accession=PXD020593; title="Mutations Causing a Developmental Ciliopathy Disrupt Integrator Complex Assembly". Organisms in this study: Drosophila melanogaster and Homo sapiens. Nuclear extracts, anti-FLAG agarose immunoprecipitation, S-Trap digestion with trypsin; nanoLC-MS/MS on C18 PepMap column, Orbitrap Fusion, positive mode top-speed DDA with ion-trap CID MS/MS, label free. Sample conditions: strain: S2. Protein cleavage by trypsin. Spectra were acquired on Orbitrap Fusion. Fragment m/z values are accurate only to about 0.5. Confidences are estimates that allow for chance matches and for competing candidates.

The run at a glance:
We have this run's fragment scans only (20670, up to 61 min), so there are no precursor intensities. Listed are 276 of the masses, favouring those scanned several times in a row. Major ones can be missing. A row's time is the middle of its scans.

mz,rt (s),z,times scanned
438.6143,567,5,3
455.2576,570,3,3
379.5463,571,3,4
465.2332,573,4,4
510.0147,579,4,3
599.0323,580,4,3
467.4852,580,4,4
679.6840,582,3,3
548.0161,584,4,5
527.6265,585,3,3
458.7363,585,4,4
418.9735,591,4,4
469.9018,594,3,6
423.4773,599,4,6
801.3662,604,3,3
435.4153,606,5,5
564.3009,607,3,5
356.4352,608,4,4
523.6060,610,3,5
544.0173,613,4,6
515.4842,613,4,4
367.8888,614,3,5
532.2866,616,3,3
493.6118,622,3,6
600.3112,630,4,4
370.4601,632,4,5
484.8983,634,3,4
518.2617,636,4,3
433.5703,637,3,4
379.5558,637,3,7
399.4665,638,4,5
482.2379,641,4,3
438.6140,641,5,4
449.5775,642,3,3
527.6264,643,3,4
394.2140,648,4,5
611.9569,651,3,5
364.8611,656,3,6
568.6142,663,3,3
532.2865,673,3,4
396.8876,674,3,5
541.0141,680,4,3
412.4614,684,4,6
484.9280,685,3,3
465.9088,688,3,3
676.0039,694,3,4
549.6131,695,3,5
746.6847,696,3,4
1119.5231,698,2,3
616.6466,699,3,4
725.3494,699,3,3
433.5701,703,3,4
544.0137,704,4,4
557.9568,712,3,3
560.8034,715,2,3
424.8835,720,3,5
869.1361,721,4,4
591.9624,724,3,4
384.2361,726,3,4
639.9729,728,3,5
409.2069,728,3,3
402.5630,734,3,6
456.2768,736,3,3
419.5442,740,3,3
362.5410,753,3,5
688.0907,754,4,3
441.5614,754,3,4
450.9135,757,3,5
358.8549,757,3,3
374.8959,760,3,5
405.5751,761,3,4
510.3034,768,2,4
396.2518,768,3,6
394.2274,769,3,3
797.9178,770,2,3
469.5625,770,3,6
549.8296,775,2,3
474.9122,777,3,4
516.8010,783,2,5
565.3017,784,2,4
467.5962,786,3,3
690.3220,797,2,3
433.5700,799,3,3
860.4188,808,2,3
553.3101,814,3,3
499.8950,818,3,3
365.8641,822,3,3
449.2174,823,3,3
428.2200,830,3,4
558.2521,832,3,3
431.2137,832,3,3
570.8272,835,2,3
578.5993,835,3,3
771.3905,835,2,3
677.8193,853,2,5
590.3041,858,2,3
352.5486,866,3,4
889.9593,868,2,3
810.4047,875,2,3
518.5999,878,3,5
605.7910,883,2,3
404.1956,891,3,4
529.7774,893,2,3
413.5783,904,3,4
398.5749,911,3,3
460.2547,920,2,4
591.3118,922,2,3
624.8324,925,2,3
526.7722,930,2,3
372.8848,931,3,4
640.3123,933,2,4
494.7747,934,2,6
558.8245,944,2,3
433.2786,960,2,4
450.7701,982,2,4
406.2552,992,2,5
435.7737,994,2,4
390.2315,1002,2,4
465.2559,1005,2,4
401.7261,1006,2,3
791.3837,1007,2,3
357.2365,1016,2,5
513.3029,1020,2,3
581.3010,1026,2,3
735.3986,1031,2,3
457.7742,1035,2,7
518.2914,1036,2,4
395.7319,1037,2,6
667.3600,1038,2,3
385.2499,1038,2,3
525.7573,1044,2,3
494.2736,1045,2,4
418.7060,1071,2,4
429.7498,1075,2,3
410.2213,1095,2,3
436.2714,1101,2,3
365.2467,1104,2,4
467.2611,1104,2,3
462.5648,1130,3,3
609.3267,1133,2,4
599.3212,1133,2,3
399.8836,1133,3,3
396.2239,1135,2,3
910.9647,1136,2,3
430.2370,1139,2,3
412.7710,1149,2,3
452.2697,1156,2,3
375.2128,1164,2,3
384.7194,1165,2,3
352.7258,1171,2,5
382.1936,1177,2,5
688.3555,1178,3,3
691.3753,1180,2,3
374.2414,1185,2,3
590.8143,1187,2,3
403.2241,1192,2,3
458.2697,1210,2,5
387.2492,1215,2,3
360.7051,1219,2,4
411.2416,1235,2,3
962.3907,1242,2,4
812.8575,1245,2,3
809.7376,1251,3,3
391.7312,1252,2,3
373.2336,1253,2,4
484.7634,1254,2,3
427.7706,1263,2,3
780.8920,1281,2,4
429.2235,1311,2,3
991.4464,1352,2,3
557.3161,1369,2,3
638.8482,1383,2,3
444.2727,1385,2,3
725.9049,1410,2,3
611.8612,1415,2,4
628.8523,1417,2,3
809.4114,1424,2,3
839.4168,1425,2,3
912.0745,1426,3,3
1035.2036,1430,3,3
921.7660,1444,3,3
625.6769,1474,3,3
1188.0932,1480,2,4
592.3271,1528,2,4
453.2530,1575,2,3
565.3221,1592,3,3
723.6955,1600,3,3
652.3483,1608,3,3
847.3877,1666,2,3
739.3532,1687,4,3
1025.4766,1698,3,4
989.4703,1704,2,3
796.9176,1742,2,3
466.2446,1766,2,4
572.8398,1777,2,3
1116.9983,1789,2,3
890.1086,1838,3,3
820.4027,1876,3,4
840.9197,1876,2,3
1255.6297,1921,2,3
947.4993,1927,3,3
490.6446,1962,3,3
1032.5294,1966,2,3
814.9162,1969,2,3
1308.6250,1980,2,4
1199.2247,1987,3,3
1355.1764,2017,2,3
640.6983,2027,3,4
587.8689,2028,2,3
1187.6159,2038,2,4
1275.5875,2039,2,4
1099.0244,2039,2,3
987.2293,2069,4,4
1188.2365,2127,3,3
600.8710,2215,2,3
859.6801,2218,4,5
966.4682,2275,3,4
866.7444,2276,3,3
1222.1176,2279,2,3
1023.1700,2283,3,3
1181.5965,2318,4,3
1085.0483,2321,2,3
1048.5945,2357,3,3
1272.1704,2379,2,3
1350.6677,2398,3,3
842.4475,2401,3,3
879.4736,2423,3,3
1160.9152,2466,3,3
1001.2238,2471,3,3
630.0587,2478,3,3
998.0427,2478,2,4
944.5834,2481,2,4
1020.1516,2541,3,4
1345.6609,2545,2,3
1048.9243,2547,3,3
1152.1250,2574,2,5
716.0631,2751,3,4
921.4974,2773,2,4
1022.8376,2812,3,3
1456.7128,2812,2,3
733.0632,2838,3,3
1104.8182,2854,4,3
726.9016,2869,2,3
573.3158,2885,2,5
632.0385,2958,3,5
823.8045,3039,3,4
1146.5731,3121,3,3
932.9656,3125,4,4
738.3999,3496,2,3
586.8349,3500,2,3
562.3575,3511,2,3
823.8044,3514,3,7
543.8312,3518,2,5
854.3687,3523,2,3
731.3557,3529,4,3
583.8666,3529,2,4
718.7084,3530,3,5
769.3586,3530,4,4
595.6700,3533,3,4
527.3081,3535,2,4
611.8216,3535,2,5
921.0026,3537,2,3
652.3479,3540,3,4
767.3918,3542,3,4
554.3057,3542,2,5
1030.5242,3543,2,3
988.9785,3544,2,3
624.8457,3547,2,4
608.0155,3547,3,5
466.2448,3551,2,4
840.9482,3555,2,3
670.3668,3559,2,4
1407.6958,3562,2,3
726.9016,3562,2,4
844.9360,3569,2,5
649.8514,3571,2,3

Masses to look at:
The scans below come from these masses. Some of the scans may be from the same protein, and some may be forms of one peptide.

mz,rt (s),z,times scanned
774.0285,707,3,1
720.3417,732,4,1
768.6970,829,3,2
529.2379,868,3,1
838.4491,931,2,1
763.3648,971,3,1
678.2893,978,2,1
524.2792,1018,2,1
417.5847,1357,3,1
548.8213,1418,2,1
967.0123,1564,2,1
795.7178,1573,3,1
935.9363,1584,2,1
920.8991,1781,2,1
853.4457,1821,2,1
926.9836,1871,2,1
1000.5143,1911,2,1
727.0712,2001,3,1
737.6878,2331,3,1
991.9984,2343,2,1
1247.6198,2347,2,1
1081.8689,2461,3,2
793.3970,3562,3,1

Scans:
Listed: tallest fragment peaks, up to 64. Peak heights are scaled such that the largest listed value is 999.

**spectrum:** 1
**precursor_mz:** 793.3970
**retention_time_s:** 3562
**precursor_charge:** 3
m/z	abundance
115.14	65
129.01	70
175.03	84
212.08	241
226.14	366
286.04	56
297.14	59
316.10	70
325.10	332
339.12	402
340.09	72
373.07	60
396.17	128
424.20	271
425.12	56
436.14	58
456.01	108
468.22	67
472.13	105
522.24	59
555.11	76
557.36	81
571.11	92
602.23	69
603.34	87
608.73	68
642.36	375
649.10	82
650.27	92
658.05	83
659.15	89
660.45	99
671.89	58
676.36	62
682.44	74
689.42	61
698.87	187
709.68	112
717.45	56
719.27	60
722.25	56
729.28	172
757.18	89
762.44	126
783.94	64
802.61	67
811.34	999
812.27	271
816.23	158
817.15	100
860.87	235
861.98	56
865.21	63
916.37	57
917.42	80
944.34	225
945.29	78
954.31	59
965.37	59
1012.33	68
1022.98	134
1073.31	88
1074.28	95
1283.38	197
Fragment matches: 175.03 y1, 571.11 y5, 286.04 y5^2+, 729.28 y7, 816.23 y8, 944.34 y10, 1073.31 y11, 1283.38 y13, 698.87 y14^2+, 811.34 y16^2+, 860.87 y17^2+, 917.42 y18^2+, 650.27 y19^3+, 1022.98 y20^2+, 682.44 y20^3+, 658.05 b6, 757.18 b7, 316.10 b3-H2O, 954.31 a9, 396.17 y3-NH3 or y12^3+, 642.36 y13^2+ or y6, 817.15 y8 isotope, 945.29 y10 isotope
Assignment: DSMPNLVPQLPIEGASSASATHR
Est. probability: 99%

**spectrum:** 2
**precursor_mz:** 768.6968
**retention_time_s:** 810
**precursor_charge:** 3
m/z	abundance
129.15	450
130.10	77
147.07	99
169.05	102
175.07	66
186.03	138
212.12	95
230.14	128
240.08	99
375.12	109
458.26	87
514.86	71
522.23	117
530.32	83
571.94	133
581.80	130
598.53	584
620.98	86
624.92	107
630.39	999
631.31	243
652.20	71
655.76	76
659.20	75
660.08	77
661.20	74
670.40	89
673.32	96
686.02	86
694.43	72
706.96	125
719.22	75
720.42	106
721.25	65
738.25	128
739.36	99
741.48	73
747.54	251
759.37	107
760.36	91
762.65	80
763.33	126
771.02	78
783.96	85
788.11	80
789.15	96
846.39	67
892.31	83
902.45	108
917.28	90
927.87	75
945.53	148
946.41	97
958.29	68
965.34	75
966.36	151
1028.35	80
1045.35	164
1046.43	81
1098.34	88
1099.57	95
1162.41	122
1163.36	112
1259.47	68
Fragment matches: 147.07 y1, 375.12 y3, 522.23 y4, 738.25 y6, 966.36 y8, 1162.41 y10, 581.80 y10^2+, 1259.47 y11, 630.39 y11^2+, 694.43 y12^2+, 759.37 y13^2+, 945.53 y16^2+, 673.32 y17^3+, 706.96 y18^3+, 186.03 b2, 530.32 b5, 659.20 b6, 917.28 b8, 1045.35 b9, 571.94 b10^2+, 719.22 b13^2+, 783.96 b14^2+, 892.31 b16^2+, 965.34 b17^2+, 129.15 y1-H2O, 169.05 b2-NH3, 1028.35 b9-NH3, 762.65 p-H2O^3+, 1046.43 b9 isotope, 1163.36 y10 isotope
Assignment: ANTKDEEEKPPVVETDM(+15.99)PMK
Est. probability: 95%

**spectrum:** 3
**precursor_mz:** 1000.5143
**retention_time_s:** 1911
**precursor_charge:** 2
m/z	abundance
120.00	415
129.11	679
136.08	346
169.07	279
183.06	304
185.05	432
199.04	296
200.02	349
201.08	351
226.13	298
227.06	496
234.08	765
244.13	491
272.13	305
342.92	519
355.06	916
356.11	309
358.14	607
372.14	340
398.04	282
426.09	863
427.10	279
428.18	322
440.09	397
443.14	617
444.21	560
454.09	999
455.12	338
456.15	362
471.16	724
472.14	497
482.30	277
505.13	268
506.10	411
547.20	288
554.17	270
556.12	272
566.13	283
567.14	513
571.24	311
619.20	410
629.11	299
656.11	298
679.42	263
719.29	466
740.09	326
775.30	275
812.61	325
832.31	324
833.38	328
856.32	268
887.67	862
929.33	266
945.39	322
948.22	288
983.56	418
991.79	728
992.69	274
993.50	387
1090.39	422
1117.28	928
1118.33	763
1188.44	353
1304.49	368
Fragment matches: 244.13 y2, 505.13 y5, 719.29 y7, 832.31 y8, 945.39 y9, 1117.28 y11, 1188.44 y12, 200.02 b2, 372.14 b4, 471.16 b5, 812.61 b8, 129.11 y1-H2O, 226.13 y2-H2O, 183.06 b2-NH3, 355.06 b4-NH3, 454.09 b5-NH3, 566.13 b6-H2O, 567.14 b6-NH3, 679.42 b7-H2O, 556.12 a6, 991.79 p-H2O^2+, 356.11 b4-NH3 isotope, 455.12 b5-NH3 isotope, 1118.33 y11 isotope
Assignment: QAGDVILDAGDILVDSSSPK
Est. probability: 99%

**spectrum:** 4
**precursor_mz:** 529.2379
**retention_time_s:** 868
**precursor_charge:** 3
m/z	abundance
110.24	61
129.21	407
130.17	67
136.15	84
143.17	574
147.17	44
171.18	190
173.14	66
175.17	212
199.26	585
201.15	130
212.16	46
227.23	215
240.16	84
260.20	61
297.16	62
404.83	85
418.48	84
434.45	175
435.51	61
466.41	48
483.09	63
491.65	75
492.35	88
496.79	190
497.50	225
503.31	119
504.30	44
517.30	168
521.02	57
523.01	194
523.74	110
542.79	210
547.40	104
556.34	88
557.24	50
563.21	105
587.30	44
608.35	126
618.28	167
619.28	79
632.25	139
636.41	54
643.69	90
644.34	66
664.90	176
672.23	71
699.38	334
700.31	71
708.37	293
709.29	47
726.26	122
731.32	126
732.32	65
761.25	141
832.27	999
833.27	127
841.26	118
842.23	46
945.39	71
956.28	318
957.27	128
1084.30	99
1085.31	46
Fragment matches: 175.17 y1, 434.45 y3, 563.21 y4, 726.26 y5, 841.26 y6, 956.28 y7, 542.79 y8^2+, 608.35 y9^2+, 643.69 y10^2+, 171.18 b2, 699.38 y11-H2O^2+, 503.31 b9-H2O^2+, 143.17 a2, 708.37 y11^2+ or y5-H2O, 136.15 imm Y, 435.51 y3 isotope, 842.23 y6 isotope, 957.27 y7 isotope
Assignment: AVEAMKDDYEC(+57.02)VR
Est. probability: 99%

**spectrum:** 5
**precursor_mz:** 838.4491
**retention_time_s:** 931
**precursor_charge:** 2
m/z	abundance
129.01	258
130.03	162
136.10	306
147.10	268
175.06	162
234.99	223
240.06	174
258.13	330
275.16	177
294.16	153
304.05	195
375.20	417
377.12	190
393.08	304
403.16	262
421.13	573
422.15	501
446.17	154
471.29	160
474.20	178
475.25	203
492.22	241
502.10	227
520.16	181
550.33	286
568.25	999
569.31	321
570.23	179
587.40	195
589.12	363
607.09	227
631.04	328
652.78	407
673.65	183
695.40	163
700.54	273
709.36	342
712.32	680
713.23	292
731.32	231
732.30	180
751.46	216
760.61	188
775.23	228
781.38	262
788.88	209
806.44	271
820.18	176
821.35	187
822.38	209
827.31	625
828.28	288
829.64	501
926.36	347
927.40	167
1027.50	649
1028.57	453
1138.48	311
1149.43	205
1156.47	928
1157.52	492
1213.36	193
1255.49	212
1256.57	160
Fragment matches: 147.10 y1, 275.16 y2, 471.29 y4, 568.25 y5, 712.32 y7, 827.31 y8, 926.36 y9, 1027.50 y10, 1156.47 y11, 1255.49 y12, 788.88 y15^2+, 258.13 b3, 421.13 b4, 520.16 b5, 550.33 y5-H2O, 751.46 y14-H2O^2+, 240.06 b3-H2O, 403.16 b4-H2O, 502.10 b5-H2O, 393.08 a4, 492.22 a5, 821.35 a8, 129.01 a2 or y1-H2O, 829.64 p-H2O^2+, 136.10 imm Y, 569.31 y5 isotope, 713.23 y7 isotope, 828.28 y8 isotope, 927.40 y9 isotope, 1028.57 y10 isotope, 1157.52 y11 isotope, 1256.57 y12 isotope
Assignment: VGTYVETVDGSPPVKK
Est. probability: 99%

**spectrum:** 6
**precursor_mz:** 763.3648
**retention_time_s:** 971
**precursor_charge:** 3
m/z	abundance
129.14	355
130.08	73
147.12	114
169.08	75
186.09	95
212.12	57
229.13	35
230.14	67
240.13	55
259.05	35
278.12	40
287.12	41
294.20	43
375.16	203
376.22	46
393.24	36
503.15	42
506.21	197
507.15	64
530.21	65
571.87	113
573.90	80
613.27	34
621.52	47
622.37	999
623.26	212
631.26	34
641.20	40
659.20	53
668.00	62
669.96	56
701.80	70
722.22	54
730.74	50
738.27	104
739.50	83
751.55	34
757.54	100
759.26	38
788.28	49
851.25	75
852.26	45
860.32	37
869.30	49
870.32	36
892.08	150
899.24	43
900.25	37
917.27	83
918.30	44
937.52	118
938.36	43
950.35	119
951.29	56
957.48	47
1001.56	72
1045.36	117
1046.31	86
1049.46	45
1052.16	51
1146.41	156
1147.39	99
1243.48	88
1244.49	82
Against scan 2, the neutral mass is about 16.00 Da lighter. Shared peaks include that scan's b5, b6, b8, b9, b10^2+, b16^2+, y1 and y3. Shifted by that mass, divided by the ion's charge: scan 2's b17^2+ to 957.48, y4 to 506.21, y6 to 722.22, y8 to 950.35, y10 to 1146.41.
Fragment matches: 147.12 y1, 278.12 y2, 375.16 y3, 506.21 y4, 722.22 y6, 851.25 y7, 950.35 y8, 1049.46 y9, 1146.41 y10, 573.90 y10^2+, 1243.48 y11, 622.37 y11^2+, 937.52 y16^2+, 1001.56 y17^2+, 1052.16 y18^2+, 186.09 b2, 287.12 b3, 530.21 b5, 659.20 b6, 788.28 b7, 917.27 b8, 1045.36 b9, 571.87 b10^2+, 669.96 b12^2+, 892.08 b16^2+, 957.48 b17^2+, 129.14 y1-H2O, 641.20 b6-H2O, 899.24 b8-H2O, 259.05 a3, 631.26 a6, 757.54 p-H2O^3+, 376.22 y3 isotope, 507.15 y4 isotope, 852.26 y7 isotope, 918.30 b8 isotope, 951.29 y8 isotope, 1046.31 b9 isotope, 1147.39 y10 isotope, 1244.49 y11 isotope
Assignment: ANTKDEEEKPPVVETDMPMK
Est. probability: 99%

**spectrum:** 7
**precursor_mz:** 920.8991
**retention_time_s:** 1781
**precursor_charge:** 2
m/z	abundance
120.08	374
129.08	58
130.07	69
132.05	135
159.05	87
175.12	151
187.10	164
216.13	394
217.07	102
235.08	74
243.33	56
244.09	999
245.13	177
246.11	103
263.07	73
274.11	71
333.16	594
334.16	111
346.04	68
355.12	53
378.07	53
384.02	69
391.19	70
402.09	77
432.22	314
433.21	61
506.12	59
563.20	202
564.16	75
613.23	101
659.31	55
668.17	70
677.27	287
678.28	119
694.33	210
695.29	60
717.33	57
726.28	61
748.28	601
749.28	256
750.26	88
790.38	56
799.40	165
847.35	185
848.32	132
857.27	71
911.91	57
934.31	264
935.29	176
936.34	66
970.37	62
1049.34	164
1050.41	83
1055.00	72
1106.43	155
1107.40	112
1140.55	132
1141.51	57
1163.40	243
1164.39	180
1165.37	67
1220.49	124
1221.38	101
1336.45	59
Fragment matches: 175.12 y1, 246.11 y2, 333.16 y3, 432.22 y4, 563.20 y5, 677.27 y6, 748.28 y7, 847.35 y8, 934.31 y9, 1049.34 y10, 1106.43 y11, 1163.40 y12, 1220.49 y13, 668.17 y14^2+, 799.40 y16^2+, 244.09 b2, 391.19 b3, 506.12 b4, 1164.39 b12, 790.38 y16-H2O^2+, 216.13 a2, 911.91 p-H2O^2+, 120.08 imm F, 159.05 imm W, 433.21 y4 isotope, 564.16 y5 isotope, 749.28 y7 isotope, 935.29 y9 isotope, 1050.41 y10 isotope, 1107.40 y11 isotope, 1165.37 b12 isotope, 1221.38 y13 isotope
Assignment: GWFDN(+0.98)GGGDSVANMVSAR
Est. probability: 95%

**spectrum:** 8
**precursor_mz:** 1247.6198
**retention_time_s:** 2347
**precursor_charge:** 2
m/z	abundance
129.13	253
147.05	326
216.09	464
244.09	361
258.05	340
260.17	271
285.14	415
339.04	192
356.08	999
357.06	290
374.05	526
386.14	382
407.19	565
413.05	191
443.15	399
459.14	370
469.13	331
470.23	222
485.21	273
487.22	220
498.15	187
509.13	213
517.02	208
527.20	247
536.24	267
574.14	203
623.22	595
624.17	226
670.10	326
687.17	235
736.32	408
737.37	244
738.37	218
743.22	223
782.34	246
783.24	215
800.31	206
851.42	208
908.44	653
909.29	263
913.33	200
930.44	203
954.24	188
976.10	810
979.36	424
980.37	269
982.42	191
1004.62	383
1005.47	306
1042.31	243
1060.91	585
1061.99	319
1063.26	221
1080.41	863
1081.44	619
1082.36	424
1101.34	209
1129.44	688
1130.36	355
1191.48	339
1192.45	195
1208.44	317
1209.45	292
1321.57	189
Fragment matches: 147.05 y1, 260.17 y2, 407.19 y3, 536.24 y4, 623.22 y5, 736.32 y6, 851.42 y7, 908.44 y8, 979.36 y9, 1080.41 y10, 1208.44 y11, 1321.57 y12, 976.10 y17^2+, 1004.62 y18^2+, 1060.91 y19^2+, 216.09 b2, 374.05 b4, 487.22 b5, 129.13 y1-H2O, 285.14 b3-H2O, 356.08 b4-H2O, 469.13 b5-H2O, 527.20 b6-NH3, 1042.31 b10-H2O, 737.37 y6 isotope, 909.29 y8 isotope, 980.37 y9 isotope, 1081.44 y10 isotope, 1209.45 y11 isotope
Assignment: SQSALGPC(+57.02)QMLLQTAGDISEFIK
Est. probability: 99%

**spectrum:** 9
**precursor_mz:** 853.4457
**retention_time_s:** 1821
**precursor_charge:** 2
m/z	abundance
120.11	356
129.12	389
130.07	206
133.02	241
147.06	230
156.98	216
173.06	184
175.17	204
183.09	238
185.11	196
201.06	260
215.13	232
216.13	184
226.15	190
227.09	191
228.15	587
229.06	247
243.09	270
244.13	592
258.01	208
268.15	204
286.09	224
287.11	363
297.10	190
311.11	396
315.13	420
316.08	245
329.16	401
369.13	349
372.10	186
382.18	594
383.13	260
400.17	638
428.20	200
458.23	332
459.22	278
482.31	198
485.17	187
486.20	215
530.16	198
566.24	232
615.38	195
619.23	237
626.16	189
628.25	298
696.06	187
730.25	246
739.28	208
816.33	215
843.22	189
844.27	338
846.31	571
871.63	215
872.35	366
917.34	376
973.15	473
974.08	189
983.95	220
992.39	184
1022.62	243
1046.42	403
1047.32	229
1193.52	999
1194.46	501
Fragment matches: 147.06 y1, 244.13 y2, 315.13 y3, 428.20 y4, 628.25 y6, 846.31 y8, 917.34 y9, 1046.42 y10, 1193.52 y11, 228.15 b2, 329.16 b3, 400.17 b4, 129.12 y1-H2O, 226.15 y2-H2O, 227.09 y2-NH3, 297.10 y3-H2O, 311.11 b3-H2O, 382.18 b4-H2O, 372.10 a4, 485.17 a5, 844.27 p-H2O^2+, 120.11 imm F, 1047.32 y10 isotope, 1194.46 y11 isotope
Assignment: INTAIFEASMAEIAPK
Est. probability: 99%

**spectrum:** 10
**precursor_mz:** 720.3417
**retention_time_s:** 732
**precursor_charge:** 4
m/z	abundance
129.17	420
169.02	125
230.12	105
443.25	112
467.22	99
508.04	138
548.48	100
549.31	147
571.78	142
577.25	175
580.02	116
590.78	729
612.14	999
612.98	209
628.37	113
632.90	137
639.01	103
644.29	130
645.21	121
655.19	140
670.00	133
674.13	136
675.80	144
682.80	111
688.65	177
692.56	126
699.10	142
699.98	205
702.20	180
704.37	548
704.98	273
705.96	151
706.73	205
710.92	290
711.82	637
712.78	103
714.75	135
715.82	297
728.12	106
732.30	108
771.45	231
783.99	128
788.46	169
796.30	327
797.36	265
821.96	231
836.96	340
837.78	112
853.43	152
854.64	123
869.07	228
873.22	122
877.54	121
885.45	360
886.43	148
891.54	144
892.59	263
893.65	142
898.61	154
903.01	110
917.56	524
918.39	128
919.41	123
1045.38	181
Against scan 2, this peptide measures about 574.27 Da heavier. The peaks in common include that scan's b9 and b10^2+. Shifted by that mass, divided by the ion's charge: that scan's y10^2+ to 869.07 (y15^2+ here), y11^2+ to 917.56 (y16^2+ here), y18^3+ to 898.61 (y23^3+ here).
Fragment matches: 577.25 y5, 869.07 y15^2+, 917.56 y16^2+, 612.14 y16^3+, 898.61 y23^3+, 788.46 b7, 1045.38 b9, 571.78 b10^2+, 670.00 b12^2+, 169.02 b2-NH3, 783.99 b14^2+ or y20^3+
Assignment: ANTKDEEEKPPVVETDM(+15.99)PM(+15.99)KESVSR
Est. probability: 99%

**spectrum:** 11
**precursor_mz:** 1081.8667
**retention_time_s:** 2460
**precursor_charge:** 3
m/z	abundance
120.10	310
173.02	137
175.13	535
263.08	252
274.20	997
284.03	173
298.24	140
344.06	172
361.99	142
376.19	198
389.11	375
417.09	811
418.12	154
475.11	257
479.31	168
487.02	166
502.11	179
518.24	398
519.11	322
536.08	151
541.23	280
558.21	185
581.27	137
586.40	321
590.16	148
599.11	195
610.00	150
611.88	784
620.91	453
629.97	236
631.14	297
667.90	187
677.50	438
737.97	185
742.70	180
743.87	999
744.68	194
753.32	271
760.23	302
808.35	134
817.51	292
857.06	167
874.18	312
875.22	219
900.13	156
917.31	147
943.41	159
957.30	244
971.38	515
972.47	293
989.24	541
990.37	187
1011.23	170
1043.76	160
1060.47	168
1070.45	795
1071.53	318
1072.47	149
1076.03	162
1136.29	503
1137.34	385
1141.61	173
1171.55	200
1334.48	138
Fragment matches: 175.13 y1, 274.20 y2, 389.11 y3, 518.24 y4, 631.14 y5, 760.23 y6, 989.24 y8, 1136.29 y9, 298.24 b3, 541.23 b5, 753.32 b7, 971.38 b9, 1070.45 b10, 536.08 b10^2+, 1171.55 b11, 586.40 b11^2+, 629.97 b12^2+, 743.87 b14^2+, 817.51 b15^2+, 874.18 b16^2+, 808.35 b15-H2O^2+, 943.41 a9, 1076.03 p-H2O^3+, 120.10 imm F, 972.47 b9 isotope, 990.37 y8 isotope, 1071.53 b10 isotope, 1137.34 y9 isotope
Assignment: LALSRPDFAVTSLDFLVDM(+15.99)FNDEIEDVR
Est. probability: 99%

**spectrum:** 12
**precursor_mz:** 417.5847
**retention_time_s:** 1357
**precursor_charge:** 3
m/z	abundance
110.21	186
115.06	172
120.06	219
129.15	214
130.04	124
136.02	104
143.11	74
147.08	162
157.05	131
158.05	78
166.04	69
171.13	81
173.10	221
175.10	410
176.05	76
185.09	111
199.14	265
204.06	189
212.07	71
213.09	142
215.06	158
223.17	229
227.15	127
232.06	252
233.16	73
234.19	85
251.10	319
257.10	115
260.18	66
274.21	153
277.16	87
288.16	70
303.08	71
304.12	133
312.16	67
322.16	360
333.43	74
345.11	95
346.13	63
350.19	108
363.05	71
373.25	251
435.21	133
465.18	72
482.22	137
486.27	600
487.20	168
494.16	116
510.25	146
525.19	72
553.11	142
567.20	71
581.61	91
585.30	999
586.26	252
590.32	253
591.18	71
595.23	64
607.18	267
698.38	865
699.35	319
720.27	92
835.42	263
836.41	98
Fragment matches: 175.10 y1, 274.21 y2, 373.25 y3, 486.27 y4, 585.30 y5, 698.38 y6, 350.19 y6^2+, 835.42 y7, 510.25 y9^2+, 590.32 y10^2+, 232.06 b2, 303.08 b3, 277.16 b5^2+, 157.05 y1-H2O, 257.10 y2-NH3, 204.06 a2, 487.20 y4 isotope, 586.26 y5 isotope, 699.35 y6 isotope, 836.41 y7 isotope
Assignment: AC(+57.02)ALHLVLVVR
Est. probability: 99%

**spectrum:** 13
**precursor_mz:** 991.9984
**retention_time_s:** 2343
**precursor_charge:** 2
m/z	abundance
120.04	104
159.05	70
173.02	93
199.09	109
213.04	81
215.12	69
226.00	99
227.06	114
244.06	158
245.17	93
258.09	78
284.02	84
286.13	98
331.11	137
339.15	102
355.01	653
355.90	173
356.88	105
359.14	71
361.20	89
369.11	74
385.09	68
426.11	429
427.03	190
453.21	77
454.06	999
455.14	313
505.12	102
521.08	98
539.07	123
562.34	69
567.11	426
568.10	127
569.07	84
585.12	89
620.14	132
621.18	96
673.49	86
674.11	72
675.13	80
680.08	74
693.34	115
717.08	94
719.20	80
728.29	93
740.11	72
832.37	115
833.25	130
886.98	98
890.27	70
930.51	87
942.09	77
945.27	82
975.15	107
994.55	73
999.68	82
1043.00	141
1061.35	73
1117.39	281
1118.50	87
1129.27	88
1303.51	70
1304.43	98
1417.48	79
Relative to scan 3, this peptide measures about 17.03 Da lighter. Recurring here: that scan's y2, y5, y7, y8, y9 and y11. Moved by the same mass: that scan's b4 to 355.01, b5 to 454.06.
Fragment matches: 244.06 y2, 331.11 y3, 505.12 y5, 620.14 y6, 719.20 y7, 832.37 y8, 945.27 y9, 1117.39 y11, 1303.51 y13, 355.01 b4, 454.06 b5, 567.11 b6, 226.00 y2-H2O, 227.06 y2-NH3, 426.11 a5, 539.07 a6, 355.90 b4 isotope, 455.14 b5 isotope, 568.10 b6 isotope, 1118.50 y11 isotope
Assignment: (-17.03)-QAGDVILDAGDILVDSSSPK
Est. probability: 99%

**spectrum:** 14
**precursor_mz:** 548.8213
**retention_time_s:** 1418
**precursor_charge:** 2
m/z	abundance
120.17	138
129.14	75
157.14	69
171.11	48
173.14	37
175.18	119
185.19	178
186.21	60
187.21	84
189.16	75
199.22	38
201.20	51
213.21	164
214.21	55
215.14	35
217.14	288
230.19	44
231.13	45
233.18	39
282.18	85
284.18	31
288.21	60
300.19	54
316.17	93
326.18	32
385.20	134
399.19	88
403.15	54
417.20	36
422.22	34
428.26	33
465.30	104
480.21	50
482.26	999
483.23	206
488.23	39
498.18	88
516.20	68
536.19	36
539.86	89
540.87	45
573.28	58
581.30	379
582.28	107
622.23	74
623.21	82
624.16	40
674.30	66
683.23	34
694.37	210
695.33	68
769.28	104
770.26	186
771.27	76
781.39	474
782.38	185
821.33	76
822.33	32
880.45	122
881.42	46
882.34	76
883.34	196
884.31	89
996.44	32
Fragment matches: 175.18 y1, 482.26 y4, 581.30 y5, 781.39 y7, 880.45 y8, 217.14 b2, 316.17 b3, 403.15 b4, 516.20 b5, 157.14 y1-H2O, 465.30 y4-NH3, 199.22 b2-H2O, 189.16 a2, 488.23 a5, 385.20 y3 or b4-H2O, 498.18 b5-H2O or y9^2+, 694.37 y6 or b7-H2O, 539.86 p-H2O^2+, 483.23 y4 isotope, 582.28 y5 isotope, 782.38 y7 isotope, 881.42 y8 isotope
Assignment: TDVSLVPPIR
Est. probability: 99%

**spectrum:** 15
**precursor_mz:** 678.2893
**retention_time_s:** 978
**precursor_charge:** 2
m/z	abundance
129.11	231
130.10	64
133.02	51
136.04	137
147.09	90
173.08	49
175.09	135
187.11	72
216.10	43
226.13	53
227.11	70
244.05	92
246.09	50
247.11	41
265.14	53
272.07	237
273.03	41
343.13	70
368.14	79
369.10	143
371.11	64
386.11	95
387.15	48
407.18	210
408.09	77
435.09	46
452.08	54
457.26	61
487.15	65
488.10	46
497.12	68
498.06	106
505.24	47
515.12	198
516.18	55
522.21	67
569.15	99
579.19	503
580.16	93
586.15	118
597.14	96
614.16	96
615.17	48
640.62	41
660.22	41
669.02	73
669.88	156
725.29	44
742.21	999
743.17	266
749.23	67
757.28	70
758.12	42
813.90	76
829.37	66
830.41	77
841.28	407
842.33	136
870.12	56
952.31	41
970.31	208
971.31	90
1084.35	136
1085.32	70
Fragment matches: 175.09 y1, 407.18 y3, 522.21 y4, 579.19 y5, 742.21 y6, 841.28 y7, 970.31 y8, 1084.35 y9, 272.07 b2, 386.11 b3, 515.12 b4, 614.16 b5, 505.24 y4-NH3, 725.29 y6-NH3, 952.31 y8-H2O, 368.14 b3-H2O, 369.10 b3-NH3, 497.12 b4-H2O, 498.06 b4-NH3, 597.14 b5-NH3, 244.05 a2, 487.15 a4, 749.23 a6, 136.04 imm Y, 408.09 y3 isotope, 516.18 b4 isotope, 580.16 y5 isotope, 615.17 b5 isotope, 743.17 y6 isotope, 842.33 y7 isotope, 971.31 y8 isotope, 1085.32 y9 isotope
Assignment: C(+39.99)KNEVYGDMTR
Est. probability: 75%
Close rivals: none of these - 25%

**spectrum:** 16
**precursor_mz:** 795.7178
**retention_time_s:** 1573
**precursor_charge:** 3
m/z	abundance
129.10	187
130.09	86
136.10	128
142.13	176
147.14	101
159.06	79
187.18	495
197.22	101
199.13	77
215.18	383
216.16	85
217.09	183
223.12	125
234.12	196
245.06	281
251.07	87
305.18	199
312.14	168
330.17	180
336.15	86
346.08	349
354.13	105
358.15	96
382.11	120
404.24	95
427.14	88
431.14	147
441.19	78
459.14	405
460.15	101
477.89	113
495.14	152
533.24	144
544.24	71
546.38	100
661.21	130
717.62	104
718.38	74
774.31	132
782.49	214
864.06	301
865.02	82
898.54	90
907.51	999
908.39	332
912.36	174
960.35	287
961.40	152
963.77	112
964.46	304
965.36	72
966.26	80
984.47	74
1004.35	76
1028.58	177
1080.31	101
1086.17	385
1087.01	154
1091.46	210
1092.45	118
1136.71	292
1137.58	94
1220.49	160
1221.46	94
Fragment matches: 147.14 y1, 234.12 y2, 305.18 y3, 404.24 y4, 533.24 y5, 661.21 y6, 774.31 y7, 960.35 y9, 1091.46 y10, 546.38 y10^2+, 1220.49 y11, 782.49 y14^2+, 864.06 y15^2+, 907.51 y16^2+, 964.46 y17^2+, 1028.58 y18^2+, 1086.17 y19^2+, 1136.71 y20^2+, 215.18 b2, 330.17 b3, 459.14 b4, 129.10 y1-H2O, 217.09 y2-NH3, 898.54 y16-H2O^2+, 312.14 b3-H2O, 441.19 b4-H2O, 187.18 a2, 431.14 a4, 544.24 a5, 136.10 imm Y, 460.15 b4 isotope, 961.40 y9 isotope, 1092.45 y10 isotope, 1221.46 y11 isotope
Assignment: ITDEISYEDVEMGELKEVASK
Est. probability: 99%

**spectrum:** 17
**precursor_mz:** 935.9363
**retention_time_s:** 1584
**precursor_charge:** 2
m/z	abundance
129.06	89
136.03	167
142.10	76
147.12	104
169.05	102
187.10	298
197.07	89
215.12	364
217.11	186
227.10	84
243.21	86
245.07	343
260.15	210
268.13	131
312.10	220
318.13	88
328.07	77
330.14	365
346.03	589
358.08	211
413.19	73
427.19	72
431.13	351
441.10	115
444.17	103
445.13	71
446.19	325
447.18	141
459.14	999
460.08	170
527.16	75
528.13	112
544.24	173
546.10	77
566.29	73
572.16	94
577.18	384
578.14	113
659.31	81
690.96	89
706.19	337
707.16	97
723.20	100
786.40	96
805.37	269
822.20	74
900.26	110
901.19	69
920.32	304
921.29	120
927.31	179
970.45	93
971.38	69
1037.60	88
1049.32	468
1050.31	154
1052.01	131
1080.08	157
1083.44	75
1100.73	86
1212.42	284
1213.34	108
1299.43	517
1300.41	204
Against scan 16, the neutral mass is about 514.27 Da lighter. Shared peaks include scan 16's b2, b3, b4 and y1. Shifted by that mass: scan 16's y7 to 260.15 (y2 here), y9 to 446.19 (y4 here), y10 to 577.18 (y5 here), y11 to 706.19 (y6 here).
Fragment matches: 147.12 y1, 260.15 y2, 446.19 y4, 577.18 y5, 706.19 y6, 805.37 y7, 920.32 y8, 1049.32 y9, 1212.42 y10, 1299.43 y11, 215.12 b2, 330.14 b3, 459.14 b4, 572.16 b5, 659.31 b6, 822.20 b7, 129.06 y1-H2O, 197.07 b2-H2O, 312.10 b3-H2O, 441.10 b4-H2O, 187.10 a2, 431.13 a4, 544.24 a5, 136.03 imm Y, 460.08 b4 isotope, 578.14 y5 isotope, 707.16 y6 isotope, 921.29 y8 isotope, 1050.31 y9 isotope, 1213.34 y10 isotope, 1300.41 y11 isotope
Assignment: ITDEISYEDVEMGELK
Est. probability: 99%

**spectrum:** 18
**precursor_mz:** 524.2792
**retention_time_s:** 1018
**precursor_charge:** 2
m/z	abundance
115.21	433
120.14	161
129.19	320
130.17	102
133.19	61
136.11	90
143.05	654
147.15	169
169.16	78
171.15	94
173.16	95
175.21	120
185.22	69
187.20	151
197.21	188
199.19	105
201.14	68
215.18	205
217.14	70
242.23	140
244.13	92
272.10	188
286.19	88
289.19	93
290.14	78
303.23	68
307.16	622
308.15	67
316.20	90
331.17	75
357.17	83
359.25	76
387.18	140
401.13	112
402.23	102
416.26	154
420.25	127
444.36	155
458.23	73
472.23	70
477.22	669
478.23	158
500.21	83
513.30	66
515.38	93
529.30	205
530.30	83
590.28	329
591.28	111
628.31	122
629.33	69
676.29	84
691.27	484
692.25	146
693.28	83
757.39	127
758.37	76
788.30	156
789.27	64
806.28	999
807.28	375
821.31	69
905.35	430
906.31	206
Fragment matches: 147.15 y1, 307.16 y2, 420.25 y3, 477.22 y4, 590.28 y5, 691.27 y6, 806.28 y7, 905.35 y8, 143.05 b2, 242.23 b3, 357.17 b4, 458.23 b5, 628.31 b7, 129.19 y1-H2O, 289.19 y2-H2O, 788.30 y7-H2O, 115.21 a2, 515.38 p-H2O^2+, 478.23 y4 isotope, 591.28 y5 isotope, 692.25 y6 isotope, 807.28 y7 isotope, 906.31 y8 isotope
Assignment: AAVDTIGIC(+57.02)K
Est. probability: 99%

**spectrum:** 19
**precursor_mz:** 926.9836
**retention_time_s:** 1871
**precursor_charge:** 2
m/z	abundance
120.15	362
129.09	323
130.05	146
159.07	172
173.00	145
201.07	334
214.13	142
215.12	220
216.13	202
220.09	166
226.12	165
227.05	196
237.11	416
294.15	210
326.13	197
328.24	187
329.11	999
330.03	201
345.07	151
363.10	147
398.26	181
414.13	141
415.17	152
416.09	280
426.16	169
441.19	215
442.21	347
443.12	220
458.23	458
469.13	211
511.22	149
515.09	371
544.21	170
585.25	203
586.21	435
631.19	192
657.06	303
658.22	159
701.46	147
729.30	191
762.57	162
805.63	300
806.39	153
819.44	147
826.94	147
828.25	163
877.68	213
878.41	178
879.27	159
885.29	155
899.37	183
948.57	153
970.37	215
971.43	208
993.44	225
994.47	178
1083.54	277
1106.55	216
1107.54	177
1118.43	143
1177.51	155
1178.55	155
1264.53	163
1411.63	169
Fragment matches: 294.15 y2, 544.21 y4, 631.19 y5, 993.44 y8, 1106.55 y9, 1177.51 y10, 1264.53 y11, 1411.63 y12, 826.94 y14^2+, 201.07 b2, 329.11 b3, 442.21 b4, 129.09 y1-H2O, 729.30 b7-H2O, 173.00 a2, 414.13 a4, 120.15 imm F, 994.47 y8 isotope, 1107.54 y9 isotope
Assignment: AEQIFSALNFTSHIFK
Est. probability: 99%

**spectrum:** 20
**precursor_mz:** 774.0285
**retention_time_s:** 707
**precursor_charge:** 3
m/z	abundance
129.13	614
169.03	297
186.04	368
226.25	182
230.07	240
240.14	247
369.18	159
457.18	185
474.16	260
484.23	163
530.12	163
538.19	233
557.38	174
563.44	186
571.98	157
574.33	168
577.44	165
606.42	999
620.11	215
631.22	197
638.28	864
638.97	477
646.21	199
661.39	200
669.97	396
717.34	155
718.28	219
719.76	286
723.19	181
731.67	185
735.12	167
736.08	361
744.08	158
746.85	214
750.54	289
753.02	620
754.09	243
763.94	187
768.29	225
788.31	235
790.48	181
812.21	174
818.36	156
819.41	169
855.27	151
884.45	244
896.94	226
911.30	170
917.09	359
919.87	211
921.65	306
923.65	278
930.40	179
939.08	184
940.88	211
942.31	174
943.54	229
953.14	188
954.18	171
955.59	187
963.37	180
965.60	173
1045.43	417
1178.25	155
Compared with scan 2, the neutral mass is about 16.00 Da heavier. Recurring here: scan 2's b2, b5, b9, b10^2+ and b17^2+. Moved by the same mass, divided by the ion's charge: scan 2's y4 to 538.19, y11^2+ to 638.28.
Fragment matches: 538.19 y4, 638.28 y11^2+, 186.04 b2, 530.12 b5, 788.31 b7, 1045.43 b9, 571.98 b10^2+, 620.11 b11^2+, 669.97 b12^2+, 965.60 b17^2+, 129.13 y1-H2O, 169.03 b2-NH3, 631.22 a6, 768.29 p-H2O^3+
Assignment: ANTKDEEEKPPVVETDM(+15.99)PM(+15.99)K
Est. probability: 99%

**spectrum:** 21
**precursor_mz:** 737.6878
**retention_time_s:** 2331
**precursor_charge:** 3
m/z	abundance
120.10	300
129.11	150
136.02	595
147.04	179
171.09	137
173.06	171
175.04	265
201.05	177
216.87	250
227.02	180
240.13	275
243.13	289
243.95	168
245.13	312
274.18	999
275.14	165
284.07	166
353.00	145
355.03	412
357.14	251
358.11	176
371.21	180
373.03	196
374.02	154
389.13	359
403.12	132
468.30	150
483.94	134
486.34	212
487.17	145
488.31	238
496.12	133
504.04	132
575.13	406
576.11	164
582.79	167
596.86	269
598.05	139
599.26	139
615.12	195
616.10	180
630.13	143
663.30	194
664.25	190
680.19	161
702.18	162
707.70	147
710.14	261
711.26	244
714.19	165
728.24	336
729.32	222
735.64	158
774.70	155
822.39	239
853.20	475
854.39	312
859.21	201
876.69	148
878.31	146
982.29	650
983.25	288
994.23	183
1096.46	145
Fragment matches: 175.04 y1, 274.18 y2, 389.13 y3, 488.31 y4, 575.13 y5, 853.20 y7, 982.29 y8, 245.13 b2, 373.03 b3, 486.34 b4, 615.12 b5, 728.24 b6, 859.21 b7, 371.21 y3-H2O, 227.02 b2-H2O, 355.03 b3-H2O, 136.02 imm Y, 576.11 y5 isotope, 854.39 y7 isotope, 983.25 y8 isotope
Assignment: EDQLEIMLGSLEDYSVDVR
Est. probability: 99%

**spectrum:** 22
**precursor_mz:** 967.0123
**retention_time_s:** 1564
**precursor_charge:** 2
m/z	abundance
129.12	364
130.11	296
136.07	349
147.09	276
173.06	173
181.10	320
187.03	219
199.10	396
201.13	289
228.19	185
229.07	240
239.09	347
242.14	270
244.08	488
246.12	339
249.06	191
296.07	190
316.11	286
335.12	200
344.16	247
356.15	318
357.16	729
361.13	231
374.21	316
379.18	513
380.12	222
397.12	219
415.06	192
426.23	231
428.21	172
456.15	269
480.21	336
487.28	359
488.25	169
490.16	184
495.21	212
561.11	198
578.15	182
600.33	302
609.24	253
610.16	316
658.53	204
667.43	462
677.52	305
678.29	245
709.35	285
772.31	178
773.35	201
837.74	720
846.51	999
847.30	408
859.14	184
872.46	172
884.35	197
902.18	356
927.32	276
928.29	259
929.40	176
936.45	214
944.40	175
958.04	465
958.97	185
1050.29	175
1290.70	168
Fragment matches: 147.09 y1, 246.12 y2, 374.21 y3, 487.28 y4, 600.33 y5, 772.31 y7, 846.51 y15^2+, 242.14 b2, 379.18 b3, 480.21 b4, 884.35 b8, 667.43 b12^2+, 129.12 y1-H2O, 228.19 y2-H2O, 229.07 y2-NH3, 356.15 y3-H2O, 357.16 y3-NH3, 361.13 b3-H2O, 609.24 b5-H2O, 958.04 p-H2O^2+, 136.07 imm Y
Assignment: LQHTFSGLNYGDILQVK
Est. probability: 99%

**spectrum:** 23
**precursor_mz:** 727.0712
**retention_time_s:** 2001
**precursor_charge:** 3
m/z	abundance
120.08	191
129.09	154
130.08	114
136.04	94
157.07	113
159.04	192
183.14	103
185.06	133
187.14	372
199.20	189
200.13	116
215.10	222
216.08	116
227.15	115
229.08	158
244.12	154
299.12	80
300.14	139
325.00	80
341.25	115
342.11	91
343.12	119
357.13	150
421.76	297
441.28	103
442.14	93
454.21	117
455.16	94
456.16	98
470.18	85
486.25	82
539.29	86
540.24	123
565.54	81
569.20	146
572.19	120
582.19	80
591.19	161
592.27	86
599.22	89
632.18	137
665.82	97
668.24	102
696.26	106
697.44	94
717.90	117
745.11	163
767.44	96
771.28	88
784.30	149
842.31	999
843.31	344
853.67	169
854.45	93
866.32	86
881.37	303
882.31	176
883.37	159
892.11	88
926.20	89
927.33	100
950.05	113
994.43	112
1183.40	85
Fragment matches: 632.18 y5, 842.31 y7, 421.76 y7^2+, 227.15 b2, 470.18 b4, 569.20 b5, 784.30 b7, 717.90 b14^2+, 866.32 b8-NH3, 843.31 y7 isotope
Assignment: LLNEVSQVLGGNIPINELEK
Est. probability: 99%

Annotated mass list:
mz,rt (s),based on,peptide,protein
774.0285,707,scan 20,ANTKDEEEKPPVVETDM(+15.99)PM(+15.99)K,IntS4
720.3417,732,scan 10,ANTKDEEEKPPVVETDM(+15.99)PM(+15.99)KESVSR,IntS4
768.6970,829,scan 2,ANTKDEEEKPPVVETDM(+15.99)PMK,IntS4
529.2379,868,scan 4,AVEAMKDDYEC(+57.02)VR,IntS4
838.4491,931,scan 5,VGTYVETVDGSPPVKK,IntS4
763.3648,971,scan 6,ANTKDEEEKPPVVETDMPMK,IntS4
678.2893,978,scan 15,C(+39.99)KNEVYGDMTR (uncertain),"RPA1, if the peptide is right"
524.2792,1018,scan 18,AAVDTIGIC(+57.02)K,RPA1
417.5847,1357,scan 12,AC(+57.02)ALHLVLVVR,IntS4
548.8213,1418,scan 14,TDVSLVPPIR,MBD-like
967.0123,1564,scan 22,LQHTFSGLNYGDILQVK,IntS4
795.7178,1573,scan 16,ITDEISYEDVEMGELKEVASK,IntS4
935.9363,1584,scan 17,ITDEISYEDVEMGELK,IntS4
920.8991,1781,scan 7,GWFDN(+0.98)GGGDSVANMVSAR,RPA1
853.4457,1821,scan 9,INTAIFEASMAEIAPK,Vostok
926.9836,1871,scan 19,AEQIFSALNFTSHIFK,RPA1
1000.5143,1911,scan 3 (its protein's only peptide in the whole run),QAGDVILDAGDILVDSSSPK,Hsf (rests on one peptide)
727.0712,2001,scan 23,LLNEVSQVLGGNIPINELEK,Vostok
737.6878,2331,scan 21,EDQLEIMLGSLEDYSVDVR,IntS4
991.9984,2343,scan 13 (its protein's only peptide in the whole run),(-17.03)-QAGDVILDAGDILVDSSSPK,Hsf (rests on one peptide)
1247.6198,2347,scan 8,SQSALGPC(+57.02)QMLLQTAGDISEFIK,IntS4
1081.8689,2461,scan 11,LALSRPDFAVTSLDFLVDM(+15.99)FNDEIEDVR,IntS4
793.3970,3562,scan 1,DSMPNLVPQLPIEGASSASATHR,IntS4

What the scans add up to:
- Scans 1, 2, 4, 5, 6, 8, 10, 11, 12, 16, 17, 20, 21 and 22: 12 peptides of Integrator complex subunit 4 (IntS4, Q9W3E1). These scans cover residues 9-24, 114-134, 294-306, 458-485, 503-521, 635-657, 757-773, 779-789 and 792-839 of its 1022 residues.
- Scans 7, 18 and 19: 3 peptides of Replication protein A 70 kDa DNA-binding subunit (RPA1, Q24492). These scans cover residues 299-308, 398-415 and 541-556 of its 603 residues. Scan 15 may belong here too.
- Scans 9 and 23: 2 peptides of LD26477p (Vostok, Q7K4R2). These scans cover residues 38-57 and 395-410 of its 410 residues.